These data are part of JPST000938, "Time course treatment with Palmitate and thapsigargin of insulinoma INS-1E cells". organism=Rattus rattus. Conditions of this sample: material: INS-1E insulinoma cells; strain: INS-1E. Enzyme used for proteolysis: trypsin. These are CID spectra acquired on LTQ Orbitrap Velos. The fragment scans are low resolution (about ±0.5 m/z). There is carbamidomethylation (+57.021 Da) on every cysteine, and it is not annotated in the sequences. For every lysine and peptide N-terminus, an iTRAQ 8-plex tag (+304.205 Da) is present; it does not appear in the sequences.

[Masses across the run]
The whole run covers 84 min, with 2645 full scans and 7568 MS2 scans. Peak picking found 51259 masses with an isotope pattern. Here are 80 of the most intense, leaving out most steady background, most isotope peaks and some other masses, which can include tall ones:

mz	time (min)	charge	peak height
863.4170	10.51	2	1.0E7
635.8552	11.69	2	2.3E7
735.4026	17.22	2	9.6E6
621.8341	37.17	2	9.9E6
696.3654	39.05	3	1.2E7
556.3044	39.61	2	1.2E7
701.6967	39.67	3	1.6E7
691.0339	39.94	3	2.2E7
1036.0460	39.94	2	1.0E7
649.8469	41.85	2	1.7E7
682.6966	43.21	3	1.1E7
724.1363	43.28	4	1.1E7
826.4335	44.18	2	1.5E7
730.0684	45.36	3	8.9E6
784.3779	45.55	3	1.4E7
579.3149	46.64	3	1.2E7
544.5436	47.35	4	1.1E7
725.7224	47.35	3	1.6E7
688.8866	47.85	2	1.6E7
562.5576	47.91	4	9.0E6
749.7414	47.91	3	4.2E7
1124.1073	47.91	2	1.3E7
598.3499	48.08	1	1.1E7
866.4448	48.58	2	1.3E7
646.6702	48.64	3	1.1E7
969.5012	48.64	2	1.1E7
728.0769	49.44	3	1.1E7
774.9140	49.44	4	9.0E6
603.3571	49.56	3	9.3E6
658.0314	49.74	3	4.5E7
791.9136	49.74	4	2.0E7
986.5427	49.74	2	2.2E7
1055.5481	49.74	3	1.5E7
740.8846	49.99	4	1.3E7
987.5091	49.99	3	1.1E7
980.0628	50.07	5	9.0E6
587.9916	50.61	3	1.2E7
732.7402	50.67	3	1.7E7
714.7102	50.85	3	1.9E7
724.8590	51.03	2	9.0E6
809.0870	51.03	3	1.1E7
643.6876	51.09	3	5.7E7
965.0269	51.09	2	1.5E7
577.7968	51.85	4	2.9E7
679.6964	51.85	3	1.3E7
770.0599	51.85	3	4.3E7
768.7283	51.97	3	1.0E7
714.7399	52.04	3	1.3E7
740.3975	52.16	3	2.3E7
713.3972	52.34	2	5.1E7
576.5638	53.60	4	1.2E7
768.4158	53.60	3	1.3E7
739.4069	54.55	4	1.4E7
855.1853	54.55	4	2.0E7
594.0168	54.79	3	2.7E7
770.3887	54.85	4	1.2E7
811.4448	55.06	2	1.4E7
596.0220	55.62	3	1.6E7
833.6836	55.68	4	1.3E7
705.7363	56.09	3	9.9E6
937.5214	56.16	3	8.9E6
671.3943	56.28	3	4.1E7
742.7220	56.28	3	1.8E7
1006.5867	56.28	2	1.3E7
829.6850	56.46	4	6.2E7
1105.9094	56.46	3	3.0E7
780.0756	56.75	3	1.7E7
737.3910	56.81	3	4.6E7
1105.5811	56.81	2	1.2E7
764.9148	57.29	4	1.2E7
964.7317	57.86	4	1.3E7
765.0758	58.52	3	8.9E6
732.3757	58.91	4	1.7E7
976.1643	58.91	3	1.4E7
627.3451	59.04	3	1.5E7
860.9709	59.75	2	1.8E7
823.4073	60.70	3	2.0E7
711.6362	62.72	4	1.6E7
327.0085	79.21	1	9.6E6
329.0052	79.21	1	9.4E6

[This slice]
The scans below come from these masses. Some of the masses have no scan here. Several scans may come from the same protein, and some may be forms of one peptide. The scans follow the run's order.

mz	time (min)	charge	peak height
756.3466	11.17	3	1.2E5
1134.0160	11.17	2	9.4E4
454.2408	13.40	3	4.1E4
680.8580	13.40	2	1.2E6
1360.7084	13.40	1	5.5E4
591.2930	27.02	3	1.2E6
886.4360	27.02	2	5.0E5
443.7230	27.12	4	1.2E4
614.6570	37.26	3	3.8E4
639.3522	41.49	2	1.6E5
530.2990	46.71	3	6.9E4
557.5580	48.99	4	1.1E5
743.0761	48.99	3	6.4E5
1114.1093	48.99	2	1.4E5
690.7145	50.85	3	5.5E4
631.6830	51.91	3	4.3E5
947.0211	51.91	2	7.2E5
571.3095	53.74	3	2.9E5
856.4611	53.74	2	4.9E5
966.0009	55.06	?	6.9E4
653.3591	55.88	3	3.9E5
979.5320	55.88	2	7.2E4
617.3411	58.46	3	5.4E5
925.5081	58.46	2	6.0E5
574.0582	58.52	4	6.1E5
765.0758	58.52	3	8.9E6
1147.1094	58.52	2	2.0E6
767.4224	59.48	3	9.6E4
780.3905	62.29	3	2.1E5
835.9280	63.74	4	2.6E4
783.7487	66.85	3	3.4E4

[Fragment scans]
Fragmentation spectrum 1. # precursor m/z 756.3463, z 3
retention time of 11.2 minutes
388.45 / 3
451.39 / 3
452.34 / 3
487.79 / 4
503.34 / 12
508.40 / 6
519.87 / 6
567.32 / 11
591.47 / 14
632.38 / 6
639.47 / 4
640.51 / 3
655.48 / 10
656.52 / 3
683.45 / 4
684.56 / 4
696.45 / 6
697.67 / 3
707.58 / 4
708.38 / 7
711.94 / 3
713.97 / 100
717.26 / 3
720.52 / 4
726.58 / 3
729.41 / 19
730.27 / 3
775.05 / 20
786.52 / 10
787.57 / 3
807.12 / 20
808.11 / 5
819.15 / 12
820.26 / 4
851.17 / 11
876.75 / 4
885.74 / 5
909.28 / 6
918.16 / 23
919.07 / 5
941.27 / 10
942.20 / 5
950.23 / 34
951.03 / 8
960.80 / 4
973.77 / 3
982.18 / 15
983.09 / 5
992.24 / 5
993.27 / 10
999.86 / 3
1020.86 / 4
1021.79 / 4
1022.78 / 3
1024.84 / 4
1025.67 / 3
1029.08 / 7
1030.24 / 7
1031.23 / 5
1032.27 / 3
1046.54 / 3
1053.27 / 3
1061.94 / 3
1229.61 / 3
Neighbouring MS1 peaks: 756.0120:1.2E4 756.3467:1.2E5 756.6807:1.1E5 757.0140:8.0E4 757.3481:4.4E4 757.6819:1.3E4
Proposed peptide: M[+15.9949]DEARDNACNDM[+15.9949]GK
Est. probability: 99%
Other contenders: none close
Ion assignments:
451.39: y_1
508.40: y_2
567.32: b_2
655.48: y_3
656.52: y_3 iso1
696.45: b_3
786.52: y_11(2+)
807.12: b_11(2+)
851.17: y_12(2+)
1229.61: y_8

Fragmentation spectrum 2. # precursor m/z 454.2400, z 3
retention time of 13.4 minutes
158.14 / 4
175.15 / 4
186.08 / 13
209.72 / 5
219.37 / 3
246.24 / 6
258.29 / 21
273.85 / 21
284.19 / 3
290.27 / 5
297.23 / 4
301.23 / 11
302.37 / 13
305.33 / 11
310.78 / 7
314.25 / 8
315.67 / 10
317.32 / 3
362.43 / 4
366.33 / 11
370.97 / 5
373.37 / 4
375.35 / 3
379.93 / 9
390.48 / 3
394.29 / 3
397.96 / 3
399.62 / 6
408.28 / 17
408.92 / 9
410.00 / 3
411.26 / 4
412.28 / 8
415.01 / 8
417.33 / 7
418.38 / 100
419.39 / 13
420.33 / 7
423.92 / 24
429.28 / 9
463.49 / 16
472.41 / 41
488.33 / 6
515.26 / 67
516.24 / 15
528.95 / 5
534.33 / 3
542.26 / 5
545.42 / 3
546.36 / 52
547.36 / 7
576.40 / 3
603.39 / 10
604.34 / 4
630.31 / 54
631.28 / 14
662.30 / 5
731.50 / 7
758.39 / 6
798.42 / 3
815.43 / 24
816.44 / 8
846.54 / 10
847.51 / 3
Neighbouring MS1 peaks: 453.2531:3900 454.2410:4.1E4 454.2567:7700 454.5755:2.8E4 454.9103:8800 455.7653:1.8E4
Proposed peptide: IQGQDPQDR
Est. probability: 99%
Other contenders: none close
Ion assignments:
158.14: y_1-NH3
175.15: y_1
258.29: y_4(2+)
273.85: b_2(2+)
290.27: y_2
302.37: b_3(2+)
315.67: y_5(2+)
366.33: b_4(2+)
379.93: y_6(2+)
408.28: y_7(2+)
415.01: b_5-H2O(2+)
418.38: b_1
419.39: b_1 iso1
423.92: b_5(2+)
463.49: b_6-H2O(2+) or y_8-H2O(2+)
472.41: y_8(2+) or b_6(2+)
515.26: y_4
516.24: y_4 iso1
546.36: b_2
547.36: b_2 iso1
603.39: b_3
604.34: b_3 iso1
630.31: y_5
631.28: y_5 iso1
731.50: b_4
758.39: y_6
798.42: y_7-NH3
815.43: y_7
816.44: y_7 iso1
846.54: b_5
847.51: b_5 iso1

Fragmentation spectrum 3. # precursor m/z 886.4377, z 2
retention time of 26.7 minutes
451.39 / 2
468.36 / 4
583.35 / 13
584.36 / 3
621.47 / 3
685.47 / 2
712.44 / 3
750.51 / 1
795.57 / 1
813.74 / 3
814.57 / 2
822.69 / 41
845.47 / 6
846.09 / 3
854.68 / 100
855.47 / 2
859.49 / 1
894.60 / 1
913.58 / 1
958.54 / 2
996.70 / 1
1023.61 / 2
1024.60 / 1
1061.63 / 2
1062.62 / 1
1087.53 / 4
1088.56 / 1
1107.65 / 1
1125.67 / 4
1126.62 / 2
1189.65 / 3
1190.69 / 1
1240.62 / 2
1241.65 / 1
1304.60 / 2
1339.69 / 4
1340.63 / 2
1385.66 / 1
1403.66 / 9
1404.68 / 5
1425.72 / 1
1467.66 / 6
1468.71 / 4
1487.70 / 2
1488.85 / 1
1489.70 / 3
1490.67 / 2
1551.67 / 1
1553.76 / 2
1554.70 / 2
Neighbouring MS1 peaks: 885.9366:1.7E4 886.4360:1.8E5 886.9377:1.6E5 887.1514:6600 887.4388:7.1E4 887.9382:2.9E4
Proposed peptide: YDEM[+15.9949]VESM[+15.9949]K
Est. probability: 90%
Other contenders: none close
Ion assignments:
451.39: y_1
468.36: b_1
583.35: b_2
584.36: b_2 iso1
685.47: y_3
712.44: b_3
859.49: b_4
958.54: b_5
1087.53: b_6
1088.56: b_6 iso1
1189.65: y_7
1190.69: y_7 iso1

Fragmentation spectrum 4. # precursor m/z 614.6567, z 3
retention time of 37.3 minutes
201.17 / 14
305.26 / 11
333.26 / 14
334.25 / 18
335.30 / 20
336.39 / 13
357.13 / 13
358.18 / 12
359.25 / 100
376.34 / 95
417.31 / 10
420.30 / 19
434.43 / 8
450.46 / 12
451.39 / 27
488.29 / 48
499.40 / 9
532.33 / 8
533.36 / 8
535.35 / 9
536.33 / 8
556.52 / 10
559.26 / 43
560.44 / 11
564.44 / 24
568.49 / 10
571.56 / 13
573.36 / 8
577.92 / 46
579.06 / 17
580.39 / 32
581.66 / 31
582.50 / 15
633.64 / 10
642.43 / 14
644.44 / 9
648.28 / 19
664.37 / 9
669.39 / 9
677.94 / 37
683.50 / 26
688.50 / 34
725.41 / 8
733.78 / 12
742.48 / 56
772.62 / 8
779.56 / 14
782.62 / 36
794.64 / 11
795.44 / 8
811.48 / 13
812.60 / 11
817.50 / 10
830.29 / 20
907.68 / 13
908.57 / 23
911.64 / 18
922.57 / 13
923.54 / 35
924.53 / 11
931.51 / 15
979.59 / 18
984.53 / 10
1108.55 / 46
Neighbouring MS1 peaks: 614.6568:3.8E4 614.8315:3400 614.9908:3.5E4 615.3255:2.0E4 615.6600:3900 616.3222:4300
Proposed peptide: APPLVENEEAEPSR
Est. probability: 99%
Other contenders: none close
Ion assignments:
359.25: y_3
376.34: b_1
488.29: y_4
559.26: y_5
560.44: y_5 iso1
577.92: b_8(2+)
580.39: y_10(2+)
633.64: b_9-H2O(2+)
642.43: b_9(2+)
677.94: b_10(2+)
683.50: b_4
688.50: y_6
742.48: b_11(2+)
782.62: b_5
817.50: y_7
911.64: b_6
931.51: y_8

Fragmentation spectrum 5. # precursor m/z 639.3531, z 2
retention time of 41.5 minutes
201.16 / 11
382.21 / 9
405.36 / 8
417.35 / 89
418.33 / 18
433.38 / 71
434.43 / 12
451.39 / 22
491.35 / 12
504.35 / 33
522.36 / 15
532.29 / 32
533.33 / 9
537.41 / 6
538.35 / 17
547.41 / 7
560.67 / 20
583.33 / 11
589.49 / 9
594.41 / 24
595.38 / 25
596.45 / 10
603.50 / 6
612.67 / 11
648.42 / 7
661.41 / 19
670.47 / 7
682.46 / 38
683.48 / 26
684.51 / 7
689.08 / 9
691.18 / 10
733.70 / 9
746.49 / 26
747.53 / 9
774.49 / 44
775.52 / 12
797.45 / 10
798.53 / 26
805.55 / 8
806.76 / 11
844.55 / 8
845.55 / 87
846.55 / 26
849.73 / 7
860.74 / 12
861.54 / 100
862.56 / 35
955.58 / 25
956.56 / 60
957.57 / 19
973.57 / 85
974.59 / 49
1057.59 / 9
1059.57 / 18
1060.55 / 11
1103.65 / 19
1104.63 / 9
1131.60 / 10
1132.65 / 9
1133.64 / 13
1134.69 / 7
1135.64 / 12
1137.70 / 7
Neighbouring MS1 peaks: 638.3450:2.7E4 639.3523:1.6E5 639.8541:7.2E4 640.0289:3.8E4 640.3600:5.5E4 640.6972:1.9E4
Proposed peptide: QALEDLER
Est. probability: 95%
Other contenders: none close
Ion assignments:
405.36: a_1
417.35: y_3
418.33: y_3 iso1
433.38: b_1
434.43: b_1 iso1
504.35: b_2
532.29: y_4
533.33: y_4 iso1
589.49: a_3
661.41: y_5
746.49: b_4
747.53: b_4 iso1
774.49: y_6
775.52: y_6 iso1
844.55: b_5-NH3
845.55: y_7
846.55: y_7 iso1
861.54: b_5
862.56: b_5 iso1
956.56: b_6-H2O
1103.65: b_7
1104.63: b_7 iso1

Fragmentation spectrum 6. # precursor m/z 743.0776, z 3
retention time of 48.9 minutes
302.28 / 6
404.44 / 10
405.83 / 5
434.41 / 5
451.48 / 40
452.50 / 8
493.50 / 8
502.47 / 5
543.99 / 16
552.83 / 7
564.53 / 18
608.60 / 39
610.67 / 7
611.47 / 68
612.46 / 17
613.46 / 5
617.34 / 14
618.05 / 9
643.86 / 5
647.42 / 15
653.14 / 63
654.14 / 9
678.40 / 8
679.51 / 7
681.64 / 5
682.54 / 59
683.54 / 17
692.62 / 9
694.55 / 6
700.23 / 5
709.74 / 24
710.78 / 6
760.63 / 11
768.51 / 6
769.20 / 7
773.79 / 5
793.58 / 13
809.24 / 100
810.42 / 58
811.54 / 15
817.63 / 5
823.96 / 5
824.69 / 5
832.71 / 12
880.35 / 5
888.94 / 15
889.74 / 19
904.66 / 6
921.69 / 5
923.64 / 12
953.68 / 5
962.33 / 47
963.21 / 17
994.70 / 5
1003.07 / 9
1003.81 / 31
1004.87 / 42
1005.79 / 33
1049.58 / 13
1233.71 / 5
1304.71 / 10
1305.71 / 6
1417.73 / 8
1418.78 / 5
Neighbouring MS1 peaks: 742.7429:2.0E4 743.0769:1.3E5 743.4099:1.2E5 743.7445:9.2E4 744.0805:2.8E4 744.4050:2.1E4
Proposed peptide: EFLNLQDENQQLK
Est. probability: 90%
Other contenders: none close
Ion assignments:
451.48: y_1
452.50: y_1 iso1
564.53: y_2
647.42: b_8(2+)
692.62: y_3
694.55: b_3
768.51: b_10(2+)
832.71: b_11(2+)
904.66: b_5-NH3
921.69: b_5
1049.58: b_6

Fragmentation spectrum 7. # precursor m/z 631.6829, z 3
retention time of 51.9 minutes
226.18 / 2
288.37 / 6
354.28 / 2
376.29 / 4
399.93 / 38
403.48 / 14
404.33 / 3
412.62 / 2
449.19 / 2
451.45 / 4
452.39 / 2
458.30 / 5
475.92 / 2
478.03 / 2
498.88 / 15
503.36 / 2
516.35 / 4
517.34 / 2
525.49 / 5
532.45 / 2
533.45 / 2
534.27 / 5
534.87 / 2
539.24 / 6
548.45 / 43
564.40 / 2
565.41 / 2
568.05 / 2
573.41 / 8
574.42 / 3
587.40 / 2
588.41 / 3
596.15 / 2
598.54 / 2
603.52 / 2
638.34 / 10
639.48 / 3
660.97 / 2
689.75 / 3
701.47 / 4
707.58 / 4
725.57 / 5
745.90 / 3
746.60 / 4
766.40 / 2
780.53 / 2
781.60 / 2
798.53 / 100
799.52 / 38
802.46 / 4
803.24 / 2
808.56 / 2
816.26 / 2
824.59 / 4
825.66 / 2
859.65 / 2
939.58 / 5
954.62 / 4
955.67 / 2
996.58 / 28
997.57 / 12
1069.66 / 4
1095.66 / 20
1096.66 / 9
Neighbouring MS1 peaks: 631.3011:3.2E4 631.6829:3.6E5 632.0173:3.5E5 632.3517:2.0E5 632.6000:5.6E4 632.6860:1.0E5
Proposed peptide: AYVSVDGVPQGILDR
Est. probability: 99%
Other contenders: none close
Ion assignments:
376.29: b_1
399.93: y_7(2+)
403.48: y_3
404.33: y_3 iso1
478.03: y_9(2+)
498.88: b_7(2+)
516.35: y_4
517.34: y_4 iso1
548.45: b_8(2+)
573.41: y_5
574.42: y_5 iso1
638.34: b_3
639.48: b_3 iso1
701.47: y_6
725.57: b_4
798.53: y_7
799.52: y_7 iso1
824.59: b_5
825.66: b_5 iso1
939.58: b_6
954.62: y_9
955.67: y_9 iso1
996.58: b_7
997.57: b_7 iso1
1069.66: y_10
1095.66: b_8
1096.66: b_8 iso1

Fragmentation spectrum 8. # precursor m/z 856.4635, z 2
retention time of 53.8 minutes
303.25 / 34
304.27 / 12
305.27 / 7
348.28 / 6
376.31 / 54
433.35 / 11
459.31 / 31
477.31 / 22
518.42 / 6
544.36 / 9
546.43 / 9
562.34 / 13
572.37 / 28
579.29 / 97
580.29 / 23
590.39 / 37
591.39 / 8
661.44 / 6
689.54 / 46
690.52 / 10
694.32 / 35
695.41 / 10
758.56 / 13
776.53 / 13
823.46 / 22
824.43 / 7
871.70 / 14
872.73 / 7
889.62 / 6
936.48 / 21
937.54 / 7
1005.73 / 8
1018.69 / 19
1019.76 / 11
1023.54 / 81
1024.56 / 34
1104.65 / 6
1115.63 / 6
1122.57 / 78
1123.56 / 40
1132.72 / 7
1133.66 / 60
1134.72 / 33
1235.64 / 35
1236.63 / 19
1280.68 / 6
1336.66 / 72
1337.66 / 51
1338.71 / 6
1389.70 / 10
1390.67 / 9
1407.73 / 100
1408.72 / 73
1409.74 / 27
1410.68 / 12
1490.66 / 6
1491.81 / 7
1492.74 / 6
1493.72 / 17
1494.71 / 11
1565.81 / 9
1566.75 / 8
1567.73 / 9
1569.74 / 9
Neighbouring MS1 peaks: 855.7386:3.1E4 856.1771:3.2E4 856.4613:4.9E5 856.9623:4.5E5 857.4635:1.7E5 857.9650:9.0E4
Proposed peptide: ATIVSLEDFEQR
Est. probability: 99%
Other contenders: none close
Ion assignments:
303.25: y_2
348.28: a_1
376.31: b_1
459.31: b_2-H2O
477.31: b_2
562.34: y_4-NH3 or a_3
572.37: b_3-H2O
579.29: y_4
580.29: y_4 iso1
590.39: b_3
591.39: b_3 iso1
661.44: a_4
689.54: b_4
690.52: b_4 iso1
694.32: y_5
695.41: y_5 iso1
758.56: b_5-H2O
776.53: b_5
823.46: y_6
824.43: y_6 iso1
871.70: b_6-H2O
872.73: b_6-H2O iso1
889.62: b_6
936.48: y_7
937.54: y_7 iso1
1018.69: b_7
1019.76: b_7 iso1
1023.54: y_8
1024.56: y_8 iso1
1104.65: y_9-H2O
1115.63: b_8-H2O
1122.57: y_9
1123.56: y_9 iso1
1133.66: b_8
1134.72: b_8 iso1
1235.64: y_10
1236.63: y_10 iso1
1280.68: b_9
1336.66: y_11
1337.66: y_11 iso1

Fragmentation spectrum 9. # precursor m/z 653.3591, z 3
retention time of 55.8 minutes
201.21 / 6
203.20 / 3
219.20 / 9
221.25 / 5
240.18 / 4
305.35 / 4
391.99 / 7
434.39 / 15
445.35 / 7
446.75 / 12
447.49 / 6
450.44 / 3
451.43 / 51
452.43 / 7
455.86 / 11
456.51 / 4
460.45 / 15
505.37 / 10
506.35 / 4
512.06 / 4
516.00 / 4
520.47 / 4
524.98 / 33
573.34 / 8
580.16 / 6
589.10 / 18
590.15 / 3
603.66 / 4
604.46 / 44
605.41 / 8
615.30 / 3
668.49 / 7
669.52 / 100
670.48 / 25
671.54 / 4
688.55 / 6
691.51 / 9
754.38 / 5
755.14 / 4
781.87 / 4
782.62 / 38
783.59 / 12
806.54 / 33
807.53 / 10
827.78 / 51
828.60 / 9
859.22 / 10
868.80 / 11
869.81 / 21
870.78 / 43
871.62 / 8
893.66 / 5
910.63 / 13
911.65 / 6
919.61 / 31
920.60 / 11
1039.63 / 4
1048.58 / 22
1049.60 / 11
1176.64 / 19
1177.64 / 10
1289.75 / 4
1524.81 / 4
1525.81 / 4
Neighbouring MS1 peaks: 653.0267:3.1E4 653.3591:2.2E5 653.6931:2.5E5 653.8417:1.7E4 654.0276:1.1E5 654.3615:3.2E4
Proposed peptide: EAVSDLEQLW[+31.9898]K
Est. probability: 90%
Other contenders: none close
Ion assignments:
391.99: y_3(2+)
434.39: b_1
451.43: y_1
452.43: y_1 iso1
455.86: y_4(2+)
460.45: b_6(2+)
505.37: b_2
506.35: b_2 iso1
516.00: b_7-H2O(2+)
520.47: y_5(2+)
524.98: b_7(2+)
589.10: b_8(2+)
604.46: b_3
605.41: b_3 iso1
669.52: y_2
670.48: y_2 iso1
691.51: b_4
782.62: y_3
783.59: y_3 iso1
806.54: b_5
807.53: b_5 iso1
893.66: y_4-NH3
910.63: y_4
911.65: y_4 iso1
919.61: b_6
920.60: b_6 iso1
1039.63: y_5
1048.58: b_7
1049.60: b_7 iso1
1176.64: b_8
1177.64: b_8 iso1
1289.75: b_9
1524.81: y_10
1525.81: y_10 iso1

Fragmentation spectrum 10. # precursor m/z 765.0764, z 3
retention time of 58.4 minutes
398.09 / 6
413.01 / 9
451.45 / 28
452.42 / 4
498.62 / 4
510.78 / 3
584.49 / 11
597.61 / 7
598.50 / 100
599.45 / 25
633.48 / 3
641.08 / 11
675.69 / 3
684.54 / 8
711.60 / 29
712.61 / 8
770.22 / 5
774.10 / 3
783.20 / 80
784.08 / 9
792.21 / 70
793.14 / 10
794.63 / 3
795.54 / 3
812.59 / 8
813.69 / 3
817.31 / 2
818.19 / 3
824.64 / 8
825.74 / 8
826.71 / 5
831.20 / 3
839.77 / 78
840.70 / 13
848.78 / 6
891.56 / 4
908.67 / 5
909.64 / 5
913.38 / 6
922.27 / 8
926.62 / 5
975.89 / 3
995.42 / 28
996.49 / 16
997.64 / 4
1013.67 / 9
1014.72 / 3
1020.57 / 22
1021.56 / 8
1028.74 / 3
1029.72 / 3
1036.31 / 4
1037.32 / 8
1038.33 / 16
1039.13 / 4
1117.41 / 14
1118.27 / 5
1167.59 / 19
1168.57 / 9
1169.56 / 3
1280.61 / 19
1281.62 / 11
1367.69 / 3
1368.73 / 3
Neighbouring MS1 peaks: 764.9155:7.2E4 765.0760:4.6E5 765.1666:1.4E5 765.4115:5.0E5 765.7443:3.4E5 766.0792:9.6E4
Proposed peptide: AEQEEEFISNTLFK
Est. probability: 99%
Other contenders: none close
Ion assignments:
451.45: y_1
452.42: y_1 iso1
584.49: b_7(2+)
598.50: y_2
599.45: y_2 iso1
633.48: b_3
641.08: b_8(2+)
684.54: b_9(2+)
711.60: y_3
712.61: y_3 iso1
783.20: b_11-H2O(2+)
792.21: b_11(2+)
794.63: y_4-H2O
812.59: y_4
813.69: y_4 iso1
831.20: y_11(2+)
839.77: b_12-H2O(2+)
891.56: b_5
908.67: y_5-H2O
909.64: y_5-NH3
922.27: b_13(2+)
926.62: y_5
1013.67: y_6
1014.72: y_6 iso1
1020.57: b_6
1021.56: b_6 iso1
1167.59: b_7
1168.57: b_7 iso1
1280.61: b_8
1281.62: b_8 iso1
1367.69: b_9
1368.73: b_9 iso1

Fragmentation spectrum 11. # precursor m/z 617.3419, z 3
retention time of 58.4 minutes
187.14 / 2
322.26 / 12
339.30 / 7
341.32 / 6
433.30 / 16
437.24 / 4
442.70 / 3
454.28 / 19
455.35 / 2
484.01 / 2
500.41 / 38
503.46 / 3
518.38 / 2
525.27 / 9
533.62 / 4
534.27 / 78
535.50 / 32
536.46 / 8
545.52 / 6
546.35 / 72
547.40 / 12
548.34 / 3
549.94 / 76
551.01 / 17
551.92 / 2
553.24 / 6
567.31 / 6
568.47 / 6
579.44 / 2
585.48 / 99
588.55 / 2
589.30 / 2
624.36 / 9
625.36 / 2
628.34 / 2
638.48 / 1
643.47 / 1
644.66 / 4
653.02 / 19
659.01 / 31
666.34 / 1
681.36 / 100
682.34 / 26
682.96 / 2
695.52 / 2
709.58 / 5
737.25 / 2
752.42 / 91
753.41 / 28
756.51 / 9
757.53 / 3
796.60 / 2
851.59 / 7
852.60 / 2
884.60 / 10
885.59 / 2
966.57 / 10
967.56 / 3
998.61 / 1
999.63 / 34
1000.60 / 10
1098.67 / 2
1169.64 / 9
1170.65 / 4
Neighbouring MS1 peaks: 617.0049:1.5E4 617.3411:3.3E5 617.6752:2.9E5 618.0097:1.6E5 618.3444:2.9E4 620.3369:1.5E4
Proposed peptide: QIPLQDVAFPDFR
Est. probability: 99%
Other contenders: none close
Ion assignments:
322.26: y_2
341.32: y_5(2+)
433.30: b_1
437.24: y_3
500.41: b_6(2+)
518.38: a_2
534.27: y_4
546.35: b_2
547.40: b_2 iso1
549.94: b_7(2+)
585.48: b_8(2+)
643.47: b_3
653.02: y_11(2+)
659.01: b_9(2+)
681.36: y_5
682.34: y_5 iso1
709.58: y_12(2+)
752.42: y_6
753.41: y_6 iso1
756.51: b_4
757.53: b_4 iso1
851.59: y_7
852.60: y_7 iso1
884.60: b_5
885.59: b_5 iso1
966.57: y_8
967.56: y_8 iso1
999.63: b_6
1000.60: b_6 iso1
1098.67: b_7
1169.64: b_8
1170.65: b_8 iso1

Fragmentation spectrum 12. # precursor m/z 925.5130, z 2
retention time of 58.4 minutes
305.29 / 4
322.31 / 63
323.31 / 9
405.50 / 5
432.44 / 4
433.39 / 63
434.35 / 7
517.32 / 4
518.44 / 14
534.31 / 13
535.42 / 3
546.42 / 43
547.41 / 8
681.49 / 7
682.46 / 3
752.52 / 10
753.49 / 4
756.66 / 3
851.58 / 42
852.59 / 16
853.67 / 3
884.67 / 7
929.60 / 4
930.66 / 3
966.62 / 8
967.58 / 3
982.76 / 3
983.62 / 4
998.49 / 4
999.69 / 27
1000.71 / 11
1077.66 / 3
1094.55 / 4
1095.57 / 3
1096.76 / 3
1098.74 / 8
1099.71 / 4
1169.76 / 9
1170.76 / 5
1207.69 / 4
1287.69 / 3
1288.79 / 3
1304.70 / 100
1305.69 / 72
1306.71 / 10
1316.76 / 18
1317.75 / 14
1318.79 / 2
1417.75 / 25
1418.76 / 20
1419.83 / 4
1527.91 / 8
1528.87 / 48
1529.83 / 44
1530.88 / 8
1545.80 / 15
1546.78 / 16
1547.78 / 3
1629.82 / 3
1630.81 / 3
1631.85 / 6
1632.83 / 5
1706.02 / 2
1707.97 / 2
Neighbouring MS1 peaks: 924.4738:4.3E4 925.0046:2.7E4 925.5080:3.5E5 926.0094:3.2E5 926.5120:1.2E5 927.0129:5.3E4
The same neutral mass as scan 11, at another charge and at about the same time. Recurring here: that scan's b_7, b_8, y_2, y_4, y_5, y_6, y_7 and y_8.
Proposed peptide: QIPLQDVAFPDFR
Est. probability: 90%
Other contenders: none close
Ion assignments:
305.29: y_2-NH3
322.31: y_2
405.50: a_1
433.39: b_1
434.35: b_1 iso1
517.32: y_4-NH3
518.44: a_2
534.31: y_4
535.42: y_4 iso1
546.42: b_2
547.41: b_2 iso1
681.49: y_5
682.46: y_5 iso1
752.52: y_6
753.49: y_6 iso1
756.66: b_4
851.58: y_7
852.59: y_7 iso1
884.67: b_5
966.62: y_8
967.58: y_8 iso1
982.76: b_6-NH3
999.69: b_6
1000.71: b_6 iso1
1077.66: y_9-NH3
1094.55: y_9
1095.57: y_9 iso1
1098.74: b_7
1099.71: b_7 iso1
1169.76: b_8
1170.76: b_8 iso1
1207.69: y_10
1287.69: y_11-NH3
1288.79: a_9
1304.70: y_11
1305.69: y_11 iso1
1316.76: b_9
1317.75: b_9 iso1
1417.75: y_12
1418.76: y_12 iso1
1528.87: b_11
1529.83: b_11 iso1

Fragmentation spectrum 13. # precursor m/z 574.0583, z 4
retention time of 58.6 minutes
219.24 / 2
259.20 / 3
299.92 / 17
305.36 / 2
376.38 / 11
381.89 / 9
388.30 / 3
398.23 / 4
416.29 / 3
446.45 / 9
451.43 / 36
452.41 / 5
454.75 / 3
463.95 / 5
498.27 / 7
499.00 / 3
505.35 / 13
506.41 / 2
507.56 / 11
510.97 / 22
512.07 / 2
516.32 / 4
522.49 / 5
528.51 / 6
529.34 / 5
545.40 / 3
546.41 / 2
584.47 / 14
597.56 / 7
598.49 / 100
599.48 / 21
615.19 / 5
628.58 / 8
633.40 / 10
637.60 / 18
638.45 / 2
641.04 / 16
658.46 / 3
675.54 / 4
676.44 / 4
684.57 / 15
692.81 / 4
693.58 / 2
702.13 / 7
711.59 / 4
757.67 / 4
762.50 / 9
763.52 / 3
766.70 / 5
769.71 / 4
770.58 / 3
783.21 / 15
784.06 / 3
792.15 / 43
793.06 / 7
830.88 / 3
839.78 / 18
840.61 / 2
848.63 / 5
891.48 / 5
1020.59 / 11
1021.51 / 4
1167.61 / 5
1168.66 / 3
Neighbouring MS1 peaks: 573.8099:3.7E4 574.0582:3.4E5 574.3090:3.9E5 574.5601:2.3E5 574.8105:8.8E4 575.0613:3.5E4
The same neutral mass as scan 10, in a different charge state and at about the same time. Recurring here: that scan's b_7, b_7(2+), b_8(2+), b_9(2+), b_11(2+), y_1, y_2 and y_3.
Proposed peptide: AEQEEEFISNTLFK
Est. probability: 99%
Other contenders: none close
Ion assignments:
299.92: y_2(2+)
376.38: b_1
381.89: b_4(2+)
446.45: b_5(2+)
451.43: y_1
452.41: y_1 iso1
463.95: y_5(2+)
505.35: b_2
506.41: b_2 iso1
507.56: y_6(2+)
510.97: b_6(2+)
584.47: b_7(2+)
598.49: y_2
599.48: y_2 iso1
628.58: y_8-H2O(2+)
633.40: b_3
637.60: y_8(2+)
641.04: b_8(2+)
684.57: b_9(2+)
702.13: y_9(2+)
711.59: y_3
762.50: b_4
763.52: b_4 iso1
766.70: y_10(2+)
783.21: b_11-H2O(2+)
792.15: b_11(2+)
839.78: b_12-H2O(2+)
848.63: b_12(2+)
891.48: b_5
1020.59: b_6
1021.51: b_6 iso1
1167.61: b_7
1168.66: b_7 iso1

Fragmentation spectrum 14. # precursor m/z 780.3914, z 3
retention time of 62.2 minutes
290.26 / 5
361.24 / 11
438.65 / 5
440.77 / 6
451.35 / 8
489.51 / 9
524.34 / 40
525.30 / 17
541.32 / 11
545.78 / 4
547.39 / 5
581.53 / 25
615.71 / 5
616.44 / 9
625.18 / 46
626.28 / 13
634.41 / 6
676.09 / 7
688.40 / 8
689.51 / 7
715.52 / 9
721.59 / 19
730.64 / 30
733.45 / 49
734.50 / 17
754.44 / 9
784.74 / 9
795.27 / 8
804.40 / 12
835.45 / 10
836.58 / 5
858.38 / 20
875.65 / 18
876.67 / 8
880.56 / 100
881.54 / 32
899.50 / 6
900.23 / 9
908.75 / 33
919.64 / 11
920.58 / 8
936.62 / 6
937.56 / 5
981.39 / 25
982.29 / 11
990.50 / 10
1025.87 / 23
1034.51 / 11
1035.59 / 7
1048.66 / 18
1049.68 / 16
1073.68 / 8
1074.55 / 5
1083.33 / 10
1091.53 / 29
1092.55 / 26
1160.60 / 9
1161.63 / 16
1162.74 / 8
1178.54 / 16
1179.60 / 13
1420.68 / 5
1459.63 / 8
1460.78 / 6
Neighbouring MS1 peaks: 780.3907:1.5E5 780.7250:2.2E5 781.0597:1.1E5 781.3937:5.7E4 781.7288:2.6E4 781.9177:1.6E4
Proposed peptide: GGQSVFPALSGDFFTYADR
Est. probability: 99%
Other contenders: none close
Ion assignments:
290.26: y_2
361.24: y_3
440.77: b_6(2+)
489.51: b_7(2+)
524.34: y_4
525.30: y_4 iso1
547.39: b_3
581.53: b_9(2+)
625.18: b_10(2+) or y_5
634.41: b_4
715.52: b_5-H2O
721.59: y_13-H2O(2+)
730.64: y_13(2+)
733.45: b_5
734.50: b_5 iso1
754.44: y_6-H2O
784.74: b_13(2+)
858.38: b_14(2+)
880.56: b_6
881.54: b_6 iso1
899.50: b_15-H2O(2+)
908.75: b_15(2+)
990.50: b_16(2+)
1025.87: b_17(2+)
1034.51: y_8
1035.59: y_8 iso1
1048.66: b_8
1083.33: b_18(2+)
1091.53: y_9
1161.63: b_9
1162.74: b_9 iso1
1178.54: y_10
1179.60: y_10 iso1
1420.68: b_12
1459.63: y_13
1460.78: y_13 iso1

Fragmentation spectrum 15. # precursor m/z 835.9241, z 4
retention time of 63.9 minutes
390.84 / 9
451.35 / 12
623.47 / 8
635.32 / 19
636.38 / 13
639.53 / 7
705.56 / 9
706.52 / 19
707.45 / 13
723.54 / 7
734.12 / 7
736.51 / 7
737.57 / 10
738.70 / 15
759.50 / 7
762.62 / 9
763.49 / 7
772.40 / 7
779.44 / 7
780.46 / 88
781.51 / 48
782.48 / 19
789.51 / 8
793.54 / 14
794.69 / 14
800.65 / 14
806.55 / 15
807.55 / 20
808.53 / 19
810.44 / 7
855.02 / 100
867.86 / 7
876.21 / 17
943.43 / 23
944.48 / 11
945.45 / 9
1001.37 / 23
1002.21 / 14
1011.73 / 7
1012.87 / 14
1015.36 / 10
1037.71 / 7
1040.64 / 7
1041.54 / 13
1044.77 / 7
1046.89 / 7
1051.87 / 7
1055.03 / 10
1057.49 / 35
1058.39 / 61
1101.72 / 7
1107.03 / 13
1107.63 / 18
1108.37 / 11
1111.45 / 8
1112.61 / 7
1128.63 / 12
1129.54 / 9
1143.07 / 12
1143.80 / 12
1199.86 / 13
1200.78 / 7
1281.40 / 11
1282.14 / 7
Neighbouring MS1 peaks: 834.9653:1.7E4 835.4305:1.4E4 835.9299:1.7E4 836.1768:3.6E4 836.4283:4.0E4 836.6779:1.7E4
Proposed peptide: IM[+15.9949]DIPFVLSANLHGGDLVANYPYDETR
Est. probability: 90%
Other contenders: none close
Ion assignments:
390.84: y_6(2+)
780.46: y_6
781.51: y_6 iso1
793.54: b_4
943.43: y_7
944.48: y_7 iso1
1001.37: b_16(2+)
1037.71: b_6
1046.89: y_19(2+)
1057.49: y_8
1107.03: b_18(2+)
1111.45: y_9-NH3
1128.63: y_9
1129.54: y_9 iso1
1143.07: b_19(2+)
1143.80: y_21-H2O(2+)
1199.86: b_20(2+)
1281.40: b_21(2+)

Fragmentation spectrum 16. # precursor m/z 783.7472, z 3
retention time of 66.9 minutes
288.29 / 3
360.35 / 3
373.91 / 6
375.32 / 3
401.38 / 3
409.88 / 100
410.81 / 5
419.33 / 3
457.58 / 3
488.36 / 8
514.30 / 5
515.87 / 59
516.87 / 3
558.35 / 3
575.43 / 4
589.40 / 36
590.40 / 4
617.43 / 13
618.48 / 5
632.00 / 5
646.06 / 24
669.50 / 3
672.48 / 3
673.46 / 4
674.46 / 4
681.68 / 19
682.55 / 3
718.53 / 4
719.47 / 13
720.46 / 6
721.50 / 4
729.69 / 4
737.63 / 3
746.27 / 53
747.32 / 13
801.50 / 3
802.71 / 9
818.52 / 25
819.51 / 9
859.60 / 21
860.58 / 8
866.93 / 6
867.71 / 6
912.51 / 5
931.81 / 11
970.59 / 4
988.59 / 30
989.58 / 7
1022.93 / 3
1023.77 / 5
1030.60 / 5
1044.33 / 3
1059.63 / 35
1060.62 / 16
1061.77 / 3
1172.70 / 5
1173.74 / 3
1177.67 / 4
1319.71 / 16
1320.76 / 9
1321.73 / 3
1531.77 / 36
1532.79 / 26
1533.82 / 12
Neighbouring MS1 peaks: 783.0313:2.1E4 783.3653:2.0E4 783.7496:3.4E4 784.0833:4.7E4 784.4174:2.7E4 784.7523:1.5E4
Proposed peptide: NRQDPDFIAELEELISR
Est. probability: 99%
Other contenders: none close
Ion assignments:
288.29: b_2(2+)
373.91: y_6(2+)
375.32: y_3
409.88: b_4(2+)
419.33: b_1
488.36: y_4
515.87: b_6(2+)
558.35: b_2-NH3
575.43: b_2
589.40: b_7(2+)
617.43: y_5
618.48: y_5 iso1
646.06: b_8(2+)
672.48: b_9-H2O(2+)
681.68: b_9(2+)
746.27: b_10(2+) or y_6
801.50: b_4-NH3
802.71: b_11(2+)
818.52: b_4
819.51: b_4 iso1
859.60: y_7
860.58: y_7 iso1
866.93: b_12(2+)
931.81: b_13(2+)
970.59: y_8-H2O
988.59: y_8
989.58: y_8 iso1
1030.60: b_6
1059.63: y_9
1060.62: y_9 iso1
1172.70: y_10
1173.74: y_10 iso1
1177.67: b_7
1319.71: y_11
1320.76: y_11 iso1
1531.77: y_13
1532.79: y_13 iso1

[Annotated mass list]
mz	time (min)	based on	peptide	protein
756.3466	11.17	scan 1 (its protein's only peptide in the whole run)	M[+15.9949]DEARDNACNDM[+15.9949]GK	Atn1 (rests on one peptide)
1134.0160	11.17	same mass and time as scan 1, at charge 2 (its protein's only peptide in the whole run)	M[+15.9949]DEARDNACNDM[+15.9949]GK	Atn1 (rests on one peptide)
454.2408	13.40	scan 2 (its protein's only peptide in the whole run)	IQGQDPQDR	Mrc2 (rests on one peptide)
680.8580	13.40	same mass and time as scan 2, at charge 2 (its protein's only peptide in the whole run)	IQGQDPQDR	Mrc2 (rests on one peptide)
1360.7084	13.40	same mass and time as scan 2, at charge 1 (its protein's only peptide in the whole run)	IQGQDPQDR	Mrc2 (rests on one peptide)
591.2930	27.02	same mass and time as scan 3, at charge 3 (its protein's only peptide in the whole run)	YDEM[+15.9949]VESM[+15.9949]K	Ywhae (rests on one peptide)
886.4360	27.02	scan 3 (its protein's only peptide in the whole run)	YDEM[+15.9949]VESM[+15.9949]K	Ywhae (rests on one peptide)
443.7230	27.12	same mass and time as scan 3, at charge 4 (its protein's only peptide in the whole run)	YDEM[+15.9949]VESM[+15.9949]K	Ywhae (rests on one peptide)
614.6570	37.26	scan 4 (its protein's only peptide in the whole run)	APPLVENEEAEPSR	Gipc1 (rests on one peptide)
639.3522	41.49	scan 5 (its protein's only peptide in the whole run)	QALEDLER	Klc3 (or a close relative) (rests on one peptide)
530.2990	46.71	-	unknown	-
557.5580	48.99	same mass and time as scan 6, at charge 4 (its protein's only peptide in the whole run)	EFLNLQDENQQLK	Rufy2 (rests on one peptide)
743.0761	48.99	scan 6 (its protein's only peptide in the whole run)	EFLNLQDENQQLK	Rufy2 (rests on one peptide)
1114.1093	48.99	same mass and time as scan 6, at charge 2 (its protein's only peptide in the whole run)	EFLNLQDENQQLK	Rufy2 (rests on one peptide)
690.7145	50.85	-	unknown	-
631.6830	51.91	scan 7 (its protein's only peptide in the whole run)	AYVSVDGVPQGILDR	Glb1 (rests on one peptide)
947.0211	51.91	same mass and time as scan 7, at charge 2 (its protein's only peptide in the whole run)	AYVSVDGVPQGILDR	Glb1 (rests on one peptide)
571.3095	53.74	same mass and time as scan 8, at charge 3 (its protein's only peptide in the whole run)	ATIVSLEDFEQR	Ndel1 (rests on one peptide)
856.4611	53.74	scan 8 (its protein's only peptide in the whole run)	ATIVSLEDFEQR	Ndel1 (rests on one peptide)
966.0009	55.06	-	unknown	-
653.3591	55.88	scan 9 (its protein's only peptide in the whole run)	EAVSDLEQLW[+31.9898]K	Srp72 (rests on one peptide)
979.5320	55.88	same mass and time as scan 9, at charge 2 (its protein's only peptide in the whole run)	EAVSDLEQLW[+31.9898]K	Srp72 (rests on one peptide)
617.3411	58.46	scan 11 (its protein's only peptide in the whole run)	QIPLQDVAFPDFR	Slit1 (rests on one peptide)
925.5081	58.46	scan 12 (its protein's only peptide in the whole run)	QIPLQDVAFPDFR	Slit1 (rests on one peptide)
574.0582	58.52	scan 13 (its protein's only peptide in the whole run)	AEQEEEFISNTLFK	Ccdc6 (rests on one peptide)
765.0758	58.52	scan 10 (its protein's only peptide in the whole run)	AEQEEEFISNTLFK	Ccdc6 (rests on one peptide)
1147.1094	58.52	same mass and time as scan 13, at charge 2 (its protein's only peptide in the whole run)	AEQEEEFISNTLFK	Ccdc6 (rests on one peptide)
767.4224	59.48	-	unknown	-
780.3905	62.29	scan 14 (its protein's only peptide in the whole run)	GGQSVFPALSGDFFTYADR	Man2a1 (rests on one peptide)
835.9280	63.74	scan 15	IM[+15.9949]DIPFVLSANLHGGDLVANYPYDETR	Cpe
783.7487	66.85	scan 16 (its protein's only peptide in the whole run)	NRQDPDFIAELEELISR	Ash1l (rests on one peptide)